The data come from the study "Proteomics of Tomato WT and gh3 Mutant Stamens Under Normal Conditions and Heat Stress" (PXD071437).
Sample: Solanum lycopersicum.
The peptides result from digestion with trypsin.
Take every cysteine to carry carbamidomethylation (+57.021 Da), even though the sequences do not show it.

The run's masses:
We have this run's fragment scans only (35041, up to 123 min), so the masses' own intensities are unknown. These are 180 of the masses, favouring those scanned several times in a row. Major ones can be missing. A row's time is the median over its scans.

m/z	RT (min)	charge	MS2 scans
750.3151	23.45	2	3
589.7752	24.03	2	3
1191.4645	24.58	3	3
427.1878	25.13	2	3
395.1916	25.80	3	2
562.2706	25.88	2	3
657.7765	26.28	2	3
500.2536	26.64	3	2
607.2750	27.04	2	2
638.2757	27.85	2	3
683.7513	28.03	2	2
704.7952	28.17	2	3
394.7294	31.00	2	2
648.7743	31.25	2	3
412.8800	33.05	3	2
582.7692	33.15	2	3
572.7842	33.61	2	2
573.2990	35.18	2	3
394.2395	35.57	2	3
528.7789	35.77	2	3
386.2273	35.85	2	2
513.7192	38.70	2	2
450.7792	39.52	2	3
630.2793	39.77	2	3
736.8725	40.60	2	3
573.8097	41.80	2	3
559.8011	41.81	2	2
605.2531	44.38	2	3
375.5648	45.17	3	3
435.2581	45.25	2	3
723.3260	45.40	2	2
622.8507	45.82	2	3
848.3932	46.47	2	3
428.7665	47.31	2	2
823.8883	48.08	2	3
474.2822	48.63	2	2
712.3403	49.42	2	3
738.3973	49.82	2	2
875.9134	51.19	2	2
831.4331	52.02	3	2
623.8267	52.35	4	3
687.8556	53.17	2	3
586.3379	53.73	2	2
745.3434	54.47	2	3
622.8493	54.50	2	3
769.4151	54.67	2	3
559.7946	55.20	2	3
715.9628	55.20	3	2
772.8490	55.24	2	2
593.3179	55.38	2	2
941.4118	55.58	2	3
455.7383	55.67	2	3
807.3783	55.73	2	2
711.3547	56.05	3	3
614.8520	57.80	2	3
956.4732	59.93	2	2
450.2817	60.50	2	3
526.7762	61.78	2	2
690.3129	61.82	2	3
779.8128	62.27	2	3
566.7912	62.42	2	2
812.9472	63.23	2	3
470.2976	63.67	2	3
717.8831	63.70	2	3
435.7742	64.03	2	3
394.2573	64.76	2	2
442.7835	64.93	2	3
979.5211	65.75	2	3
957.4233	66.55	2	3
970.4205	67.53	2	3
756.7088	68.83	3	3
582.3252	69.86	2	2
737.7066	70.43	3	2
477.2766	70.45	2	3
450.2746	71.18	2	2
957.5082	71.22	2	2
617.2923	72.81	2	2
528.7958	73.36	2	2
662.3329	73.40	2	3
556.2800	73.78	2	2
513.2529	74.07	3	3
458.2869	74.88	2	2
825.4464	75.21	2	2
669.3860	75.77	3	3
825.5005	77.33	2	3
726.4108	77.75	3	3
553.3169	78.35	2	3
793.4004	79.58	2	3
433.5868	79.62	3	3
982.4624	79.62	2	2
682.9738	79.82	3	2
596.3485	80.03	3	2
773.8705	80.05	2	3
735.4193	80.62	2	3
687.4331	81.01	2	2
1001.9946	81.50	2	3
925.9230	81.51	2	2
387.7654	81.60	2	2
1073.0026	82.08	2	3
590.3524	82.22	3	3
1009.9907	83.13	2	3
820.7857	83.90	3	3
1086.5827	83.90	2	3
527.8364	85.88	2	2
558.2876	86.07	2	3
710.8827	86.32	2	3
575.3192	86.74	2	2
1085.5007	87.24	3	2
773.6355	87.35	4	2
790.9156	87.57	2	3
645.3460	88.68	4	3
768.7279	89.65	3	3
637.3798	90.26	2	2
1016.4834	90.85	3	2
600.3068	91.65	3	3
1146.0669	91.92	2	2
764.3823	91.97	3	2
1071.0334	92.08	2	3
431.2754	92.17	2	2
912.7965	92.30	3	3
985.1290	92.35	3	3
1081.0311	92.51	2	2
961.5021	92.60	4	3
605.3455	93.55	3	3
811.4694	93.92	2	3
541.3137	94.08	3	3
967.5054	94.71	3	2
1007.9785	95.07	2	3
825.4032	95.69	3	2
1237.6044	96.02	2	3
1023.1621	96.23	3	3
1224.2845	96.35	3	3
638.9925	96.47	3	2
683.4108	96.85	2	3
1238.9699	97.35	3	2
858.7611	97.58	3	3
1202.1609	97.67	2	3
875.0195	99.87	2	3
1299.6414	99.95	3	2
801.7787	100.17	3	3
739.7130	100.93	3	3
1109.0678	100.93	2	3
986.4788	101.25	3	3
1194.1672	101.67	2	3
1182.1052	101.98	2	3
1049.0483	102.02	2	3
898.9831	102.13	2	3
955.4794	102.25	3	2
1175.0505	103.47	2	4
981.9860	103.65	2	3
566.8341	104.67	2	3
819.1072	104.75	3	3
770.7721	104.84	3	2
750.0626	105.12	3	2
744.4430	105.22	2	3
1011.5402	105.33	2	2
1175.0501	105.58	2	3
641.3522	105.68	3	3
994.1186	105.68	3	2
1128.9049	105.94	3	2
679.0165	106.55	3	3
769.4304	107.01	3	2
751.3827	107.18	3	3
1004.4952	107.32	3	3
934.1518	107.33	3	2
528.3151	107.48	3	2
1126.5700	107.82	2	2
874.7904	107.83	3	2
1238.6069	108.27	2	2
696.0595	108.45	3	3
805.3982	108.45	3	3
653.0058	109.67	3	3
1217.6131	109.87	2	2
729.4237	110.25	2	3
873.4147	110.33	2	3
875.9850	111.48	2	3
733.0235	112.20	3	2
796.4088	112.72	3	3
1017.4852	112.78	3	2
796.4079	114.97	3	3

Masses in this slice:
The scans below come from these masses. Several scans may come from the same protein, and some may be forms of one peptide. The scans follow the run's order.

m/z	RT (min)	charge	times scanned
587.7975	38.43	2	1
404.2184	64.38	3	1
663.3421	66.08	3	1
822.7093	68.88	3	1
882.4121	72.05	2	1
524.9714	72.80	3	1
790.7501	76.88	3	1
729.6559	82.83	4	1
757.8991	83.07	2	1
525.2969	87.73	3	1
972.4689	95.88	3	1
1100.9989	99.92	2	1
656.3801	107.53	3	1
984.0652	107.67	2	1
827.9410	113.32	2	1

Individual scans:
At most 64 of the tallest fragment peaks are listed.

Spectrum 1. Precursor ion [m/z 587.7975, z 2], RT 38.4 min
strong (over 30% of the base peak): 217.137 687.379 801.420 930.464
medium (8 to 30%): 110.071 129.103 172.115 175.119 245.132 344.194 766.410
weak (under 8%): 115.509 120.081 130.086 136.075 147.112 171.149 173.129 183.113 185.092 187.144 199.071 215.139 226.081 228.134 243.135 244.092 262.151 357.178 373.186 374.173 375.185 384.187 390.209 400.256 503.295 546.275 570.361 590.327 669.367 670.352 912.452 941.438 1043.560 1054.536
Labelled peaks: y1 +R (175.119) | y2 +S (262.151) | y3 +Q (390.209) | y4 +I (503.295) | y5 +S (590.327) | y6 +P (687.379) | y6^2 (344.194) | y7 +N (801.420) | y8 +E (930.464) | b2 +MI (245.132) | b3 +E (374.173) | y3-NH3 (373.186) | y6-H2O (669.367) | y6-NH3 (670.352) | y8-H2O (912.452) | a2 (217.137) | int(PS) (185.092) | int(IE-CO) (215.139) | int(EN-H2O) (226.081) | int(IE) (243.135) | int(EN) (244.092) | int(IEN) (357.178)
Sequence: MIENPSIQSR
Confidence: near certain, 99%

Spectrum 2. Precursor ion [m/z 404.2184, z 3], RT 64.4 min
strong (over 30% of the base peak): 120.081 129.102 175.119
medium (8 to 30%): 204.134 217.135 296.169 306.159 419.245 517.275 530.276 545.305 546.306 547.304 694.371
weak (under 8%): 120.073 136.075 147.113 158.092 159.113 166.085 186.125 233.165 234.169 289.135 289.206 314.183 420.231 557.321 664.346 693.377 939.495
Labelled peaks: y1 +R (175.119) | y2 +M (306.159) | y3 +I (419.245) | y4 +Q (547.304) | y5 +F (694.371) | b5 (517.275) | b6 +F (664.346) | y1-NH3 (158.092) | y2-NH3 (289.135) | y4-NH3 (530.276) | int(GK) (186.125) | immonium F (120.081)
Sequence: SGKPFFQIMR
Confidence: near certain, 99%

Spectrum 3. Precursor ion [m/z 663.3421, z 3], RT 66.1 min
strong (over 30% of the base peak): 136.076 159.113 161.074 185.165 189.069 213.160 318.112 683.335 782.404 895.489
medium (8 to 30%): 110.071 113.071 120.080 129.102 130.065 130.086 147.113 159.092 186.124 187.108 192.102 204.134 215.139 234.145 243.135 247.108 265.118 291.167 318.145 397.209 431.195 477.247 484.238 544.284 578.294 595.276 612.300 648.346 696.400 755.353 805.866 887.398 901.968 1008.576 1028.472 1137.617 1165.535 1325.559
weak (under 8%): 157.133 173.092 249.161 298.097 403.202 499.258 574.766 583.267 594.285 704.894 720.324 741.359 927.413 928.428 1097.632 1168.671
Labelled peaks: y6 (782.404) | y7 +L (895.489) | y9 +KN (1137.617) | immonium H (110.071) | immonium F (120.080)
Sequence: GLGIFSEM(+15.99)KNLEHARNR
Confidence: long shot, 30%
Further peaks fit a co-eluting peptide: VLYTALCHTDAYTWSGK (3+, m/z 662.65): y1 (147.113) | y2 (204.134) | b2 (213.160) | y3 (291.167) | y4 (477.247) | y5 (578.294) | y6 (741.359) | y9 (1028.472) | y10 (1165.535) | y11 (1325.559)

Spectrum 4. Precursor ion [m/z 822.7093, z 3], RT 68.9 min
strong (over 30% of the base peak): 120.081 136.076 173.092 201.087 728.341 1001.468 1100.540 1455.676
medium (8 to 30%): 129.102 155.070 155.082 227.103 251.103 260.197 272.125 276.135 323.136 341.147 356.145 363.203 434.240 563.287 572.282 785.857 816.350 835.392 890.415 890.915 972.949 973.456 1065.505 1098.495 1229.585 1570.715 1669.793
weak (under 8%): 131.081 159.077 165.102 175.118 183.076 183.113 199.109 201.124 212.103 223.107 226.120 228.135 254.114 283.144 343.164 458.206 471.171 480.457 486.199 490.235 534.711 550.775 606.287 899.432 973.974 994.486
Labelled peaks: y1 +R (175.118) | y4 +YAY (572.282) | y6 +ED (816.350) | y8 +GK (1001.468) | y9 +V (1100.540) | y9^2 (550.775) | y10 +E (1229.585) | y12 +PE (1455.676) | y12^2 (728.341) | y13 +D (1570.715) | y13^2 (785.857) | y14 +V (1669.793) | y14^2 (835.392) | y15^2 +Q (899.432) | y16^2 +F (972.949) | b2 +EA (201.087) | b3 +A (272.125) | b16^2 (890.415) | y10-H2O^2 (606.287) | y15-NH3^2 (890.915) | b2-H2O (183.076) | b3-H2O (254.114) | b4-H2O (341.147) | a2 (173.092) | int(AS-CO) (131.081) | int(AS) (159.077) | int(PE-CO) (199.109) | int(SY-CO) (223.107) | int(PE) (227.103) | int(QV) (228.135) | int(SY) (251.103) | int(FQ) (276.135) | int(QVD) (343.164) | int(PEE) (356.145) | int(DPEE) (471.171) | immonium F (120.081) | immonium Y (136.076) | y16^2+i (973.456)
Sequence: EAASYFQVDPEEVGKEDYAYR
Confidence: near certain, 99%

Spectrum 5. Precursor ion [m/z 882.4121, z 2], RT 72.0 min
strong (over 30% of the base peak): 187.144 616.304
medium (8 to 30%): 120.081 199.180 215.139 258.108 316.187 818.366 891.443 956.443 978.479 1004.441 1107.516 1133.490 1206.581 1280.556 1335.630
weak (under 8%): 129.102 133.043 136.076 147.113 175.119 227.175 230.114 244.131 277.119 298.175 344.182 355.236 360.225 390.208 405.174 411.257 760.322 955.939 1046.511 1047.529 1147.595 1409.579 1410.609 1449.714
Labelled peaks: y1 +R (175.119) | y3 +NT (390.208) | y5 +PE (616.304) | y7 +SD (818.366) | y8 +W (1004.441) | y9 +E (1133.490) | y10 +F (1280.556) | y11 +E (1409.579) | b2 +LI (227.175) | b3 +Q (355.236) | y12-H2O^2 (760.322) | a2 (199.180) | int(QE-CO) (230.114) | int(QE) (258.108) | int(EF) (277.119) | int(QEF) (405.174) | immonium F (120.081)
Sequence: LIQEFEWSDPENTR
Confidence: near certain, 99%

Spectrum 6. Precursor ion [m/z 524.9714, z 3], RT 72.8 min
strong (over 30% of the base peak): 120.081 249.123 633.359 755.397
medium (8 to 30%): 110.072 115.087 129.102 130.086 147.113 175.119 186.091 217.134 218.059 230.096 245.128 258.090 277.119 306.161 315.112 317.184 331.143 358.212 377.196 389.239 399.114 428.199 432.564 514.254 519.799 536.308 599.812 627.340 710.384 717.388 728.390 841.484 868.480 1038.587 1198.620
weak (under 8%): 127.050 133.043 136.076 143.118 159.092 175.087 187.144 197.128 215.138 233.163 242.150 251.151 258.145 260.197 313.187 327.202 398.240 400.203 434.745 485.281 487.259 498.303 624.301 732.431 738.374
Labelled peaks: y1 +K (147.113) | y3 +IE (389.239) | y4 +F (536.308) | y5 +P (633.359) | y5^2 (317.184) | y6 +V (732.431) | b4 (498.303) | b5 +E (627.340) | b6 +T (728.390) | b7 +I (841.484) | y1-H2O (129.102) | y1-NH3 (130.086) | y2-H2O (258.145) | b2-H2O^2 (120.081) | b6-H2O (710.384) | int(PFI) (358.212) | int(PFIE) (487.259)
Sequence: KQQIETIVPFIEK
Confidence: near certain, 99%

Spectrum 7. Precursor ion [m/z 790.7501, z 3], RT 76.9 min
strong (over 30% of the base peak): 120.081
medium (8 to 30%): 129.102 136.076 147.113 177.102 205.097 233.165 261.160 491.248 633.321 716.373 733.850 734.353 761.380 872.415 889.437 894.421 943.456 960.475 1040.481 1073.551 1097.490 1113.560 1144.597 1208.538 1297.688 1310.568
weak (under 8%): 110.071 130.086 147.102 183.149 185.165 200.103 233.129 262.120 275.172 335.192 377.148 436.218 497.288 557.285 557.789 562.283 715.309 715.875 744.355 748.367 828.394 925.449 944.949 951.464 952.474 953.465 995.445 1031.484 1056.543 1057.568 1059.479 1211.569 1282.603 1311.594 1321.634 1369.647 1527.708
Labelled peaks: y1 +K (147.113) | y3 +GA (275.172) | y5 +SE (491.248) | y6 +A (562.283) | y7 +A (633.321) | y8 +Q (761.380) | y9 +Q (889.437) | y10 +A (960.475) | y11 +L (1073.551) | y12 +A (1144.597) | b4 (497.288) | b10 (943.456) | b11 +I (1056.543) | b12 +G (1113.560) | b12^2 (557.285) | b14 +LA (1297.688) | y1-H2O (129.102) | y1-NH3 (130.086) | y8-NH3 (744.355) | y9-NH3 (872.415) | y9-H2O^2 (436.218) | b10-H2O (925.449) | int(AQ) (200.103) | int(FI-CO) (233.165) | int(FI) (261.160) | immonium H (110.071) | immonium F (120.081)
Sequence: HVFITGGSSGIGLALAQQAASEGAK
Confidence: near certain, 99%

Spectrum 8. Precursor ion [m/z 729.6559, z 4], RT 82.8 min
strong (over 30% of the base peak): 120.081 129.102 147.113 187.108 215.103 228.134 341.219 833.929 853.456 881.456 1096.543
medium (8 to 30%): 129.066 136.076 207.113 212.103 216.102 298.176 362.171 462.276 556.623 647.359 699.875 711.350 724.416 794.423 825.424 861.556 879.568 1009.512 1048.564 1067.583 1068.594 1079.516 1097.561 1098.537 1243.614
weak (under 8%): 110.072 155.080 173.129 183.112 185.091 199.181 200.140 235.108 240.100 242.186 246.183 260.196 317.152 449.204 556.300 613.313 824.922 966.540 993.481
Labelled peaks: y1 +K (147.113) | y2 +V (246.183) | y6 (724.416) | y7 +E (853.456) | y8 +I (966.540) | y9 +T (1067.583) | y12^2 +PSF (699.875) | y15^2 +PNG (833.929) | y15^3 (556.300) | b2 +IN (228.134) | b3 +L (341.219) | b8 (879.568) | y1-H2O (129.102) | y15-H2O^2 (824.922) | y15-NH3^2 (825.424) | b8-H2O (861.556) | a2 (200.140) | int(GP) (155.080) | int(PS) (185.091) | int(SF-CO) (207.113) | int(PN) (212.103) | int(SF) (235.108) | int(LK) (242.186) | int(PIS) (298.176) | immonium H (110.072) | immonium F (120.081) | y9+i (1068.594)
Sequence: INLLKPISIEQPNGPSFTIENNHLVK
Confidence: very likely, 90%

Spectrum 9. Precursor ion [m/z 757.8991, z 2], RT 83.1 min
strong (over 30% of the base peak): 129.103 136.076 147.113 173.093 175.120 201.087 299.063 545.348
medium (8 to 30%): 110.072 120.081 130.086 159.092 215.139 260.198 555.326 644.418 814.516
Labelled peaks: y1 +K (147.113) | y2 +L (260.198) | y4 +WV (545.348) | y5 +V (644.418) | y7 +GL (814.516) | b2 +AE (201.087) | y1-H2O (129.103) | y1-NH3 (130.086) | a2 (173.093) | immonium W (159.092)
Sequence: AEADANEGLVWVLK
Confidence: very likely, 90%

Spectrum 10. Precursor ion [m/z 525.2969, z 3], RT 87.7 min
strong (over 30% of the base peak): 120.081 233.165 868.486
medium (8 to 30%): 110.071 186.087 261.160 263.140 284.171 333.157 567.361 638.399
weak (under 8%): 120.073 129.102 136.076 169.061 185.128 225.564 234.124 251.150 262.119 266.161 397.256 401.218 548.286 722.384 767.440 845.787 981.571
Labelled peaks: y2 +HK (284.171) | y3 +L (397.256) | y5 +GI (567.361) | y6 +A (638.399) | y7 +E (767.440) | y8 +T (868.486) | y9 +I (981.571) | b2 +FL (261.160) | y1-H2O (129.102) | y2-H2O (266.161) | a2 (233.165) | int(LA) (185.128) | int(AN) (186.087) | int(NF-CO) (234.124) | int(LH) (251.150) | int(NF) (262.119) | int(ANF) (333.157) | immonium H (110.071) | immonium F (120.081)
Sequence: FLANFITEAGILHK
Confidence: near certain, 99%

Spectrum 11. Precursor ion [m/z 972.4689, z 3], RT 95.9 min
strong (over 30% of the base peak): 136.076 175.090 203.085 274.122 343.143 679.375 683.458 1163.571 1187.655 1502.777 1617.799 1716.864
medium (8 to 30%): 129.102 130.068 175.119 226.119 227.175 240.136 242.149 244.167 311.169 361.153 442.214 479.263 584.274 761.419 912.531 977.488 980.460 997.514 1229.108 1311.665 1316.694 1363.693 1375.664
Labelled peaks: y2 +PK (244.167) | y6 (683.458) | y8 +ND (912.531) | y10 +FQ (1187.655) | y11 +E (1316.694) | y12 +W (1502.777) | y13 +D (1617.799) | y14 +V (1716.864) | b2 +MA (203.085) | b3 +A (274.122) | b4 +S (361.153) | y1-H2O (129.102) | b4-H2O (343.143) | b5-H2O (442.214) | a2 (175.090) | int(LI) (227.175) | immonium Y (136.076)
Sequence: MAASVANYDYIVDWEFQNDGLIRPK
Confidence: very likely, 90%

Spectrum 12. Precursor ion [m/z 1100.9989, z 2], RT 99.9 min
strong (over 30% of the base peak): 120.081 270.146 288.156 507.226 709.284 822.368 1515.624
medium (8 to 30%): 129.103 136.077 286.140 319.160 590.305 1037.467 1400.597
Labelled peaks: y3 +DGK (319.160) | y5 +GM (507.226) | y7 +SD (709.284) | y8 +L (822.368) | y10 +NT (1037.467) | y13 +ESF (1400.597) | y14 +D (1515.624) | b3 +SSI (288.156) | y1-H2O (129.103) | b3-H2O (270.146) | int(LDG) (286.140) | immonium F (120.081)
Sequence: SSILDGLDESFNTLSDGMDGK
Confidence: very likely, 90%

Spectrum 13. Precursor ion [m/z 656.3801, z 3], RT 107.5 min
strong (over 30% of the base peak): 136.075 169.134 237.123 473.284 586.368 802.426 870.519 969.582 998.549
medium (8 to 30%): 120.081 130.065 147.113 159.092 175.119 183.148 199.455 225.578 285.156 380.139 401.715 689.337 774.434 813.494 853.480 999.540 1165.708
Labelled peaks: y1 +R (175.119) | y4 +QVA (473.284) | y5 +L (586.368) | y7 +NL (813.494) | y8 +G (870.519) | y9 +V (969.582) | y11 +PV (1165.708) | b8 (802.426) | b10 +PV (998.549) | a2 (183.148) | a8 (774.434) | int(GNL) (285.156) | immonium W (159.092)
Sequence: LPPGPPGWPVVGNLLQVAR
Confidence: very likely, 90%

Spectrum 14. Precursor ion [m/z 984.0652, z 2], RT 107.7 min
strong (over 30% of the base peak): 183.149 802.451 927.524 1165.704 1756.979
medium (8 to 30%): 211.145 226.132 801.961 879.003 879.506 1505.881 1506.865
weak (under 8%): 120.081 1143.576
Labelled peaks: y11 (1165.704) | y14 +PGW (1505.881) | y15^2 +P (801.961) | y17 +PG (1756.979) | y17^2 (879.003) | y18^2 +P (927.524) | b2 +LP (211.145) | a2 (183.149) | y17^2+i (879.506)
Sequence: LPPGPPGWPVVGNLLQVAR
Confidence: very likely, 90%

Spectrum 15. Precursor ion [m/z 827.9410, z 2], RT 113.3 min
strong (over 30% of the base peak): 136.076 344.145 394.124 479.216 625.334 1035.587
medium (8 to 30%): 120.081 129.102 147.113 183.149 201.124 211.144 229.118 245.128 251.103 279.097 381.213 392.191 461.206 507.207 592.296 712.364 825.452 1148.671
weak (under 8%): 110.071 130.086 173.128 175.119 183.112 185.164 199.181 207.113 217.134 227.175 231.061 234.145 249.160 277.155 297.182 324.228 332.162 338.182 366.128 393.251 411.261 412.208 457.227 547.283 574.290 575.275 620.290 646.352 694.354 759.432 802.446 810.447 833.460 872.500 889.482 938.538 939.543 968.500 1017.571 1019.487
Labelled peaks: y1 +K (147.113) | y2 +S (234.145) | y3 +F (381.213) | y5 +PF (625.334) | y6 +S (712.364) | y7 +L (825.452) | y8 +I (938.538) | y9 +P (1035.587) | y10 +L (1148.671) | b2 +LD (229.118) | b3 +D (344.145) | b4 +Y (507.207) | b5 +L (620.290) | y1-H2O (129.102) | y1-NH3 (130.086) | y6-H2O (694.354) | y9-H2O (1017.571) | a2 (201.124) | a4 (479.216) | a5 (592.296) | int(LP-CO) (183.149) | int(IL-CO) (199.181) | int(LP) (211.144) | int(PF-CO) (217.134) | int(IL) (227.175) | int(DD) (231.061) | int(PF) (245.128) | int(YL-CO) (249.160) | int(DY-CO) (251.103) | int(YL) (277.155) | int(DY) (279.097) | int(LPI) (324.228) | int(SPF) (332.162) | int(DDY) (394.124) | int(PILS) (411.261) | immonium F (120.081) | immonium Y (136.076) | y8+i (939.543)
Sequence: LDDYLPILSPFFSK
Confidence: near certain, 99%

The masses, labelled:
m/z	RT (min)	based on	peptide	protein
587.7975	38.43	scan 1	MIENPSIQSR	CYP77A19
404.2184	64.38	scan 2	SGKPFFQIMR	CYP77A19
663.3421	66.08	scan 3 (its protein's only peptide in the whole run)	GLGIFSEM(+15.99)KNLEHARNR (only a guess)	Uncharacterized protein (A0A3Q7J9S8), if the peptide is right (rests on one peptide)
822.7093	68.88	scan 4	EAASYFQVDPEEVGKEDYAYR	Small ribosomal subunit protein bS18c (A0A3Q7IM97)
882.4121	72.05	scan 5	LIQEFEWSDPENTR	CYP77A19
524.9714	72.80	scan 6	KQQIETIVPFIEK	CYP77A19
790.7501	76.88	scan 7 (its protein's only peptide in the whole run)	HVFITGGSSGIGLALAQQAASEGAK	3-dehydrosphinganine reductase (A0A3Q7GWR9) (rests on one peptide)
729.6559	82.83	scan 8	INLLKPISIEQPNGPSFTIENNHLVK	cuAO
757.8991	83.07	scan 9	AEADANEGLVWVLK	CYP77A19
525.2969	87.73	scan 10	FLANFITEAGILHK	Small ribosomal subunit protein bS18c (A0A3Q7IM97)
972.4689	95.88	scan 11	MAASVANYDYIVDWEFQNDGLIRPK	cuAO
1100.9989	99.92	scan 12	SSILDGLDESFNTLSDGMDGK	Small ribosomal subunit protein bS18c (A0A3Q7IM97)
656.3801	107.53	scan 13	LPPGPPGWPVVGNLLQVAR	CYP77A19
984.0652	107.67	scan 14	LPPGPPGWPVVGNLLQVAR	CYP77A19
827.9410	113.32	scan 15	LDDYLPILSPFFSK	CYP77A19

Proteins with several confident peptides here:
- Scans 1, 2, 5, 6, 9, 13, 14 and 15: 7 peptides of Cytochrome P450 7719 (CYP77A19, A0A3Q7GL69). These scans cover residues 42-70, 175-188, 230-243, 253-265, 331-340 and 473-486 of its 511 residues.
- Scans 4, 10 and 12: 3 peptides of Small ribosomal subunit protein bS18c (LOC101260982, A0A3Q7IM97). These scans cover residues 92-112, 115-135 and 185-198 of its 267 residues.
- Scans 8 and 11: 2 peptides of Amine oxidase (cuAO, A0A3Q7HSR4). These scans cover residues 277-302 and 444-468 of its 721 residues.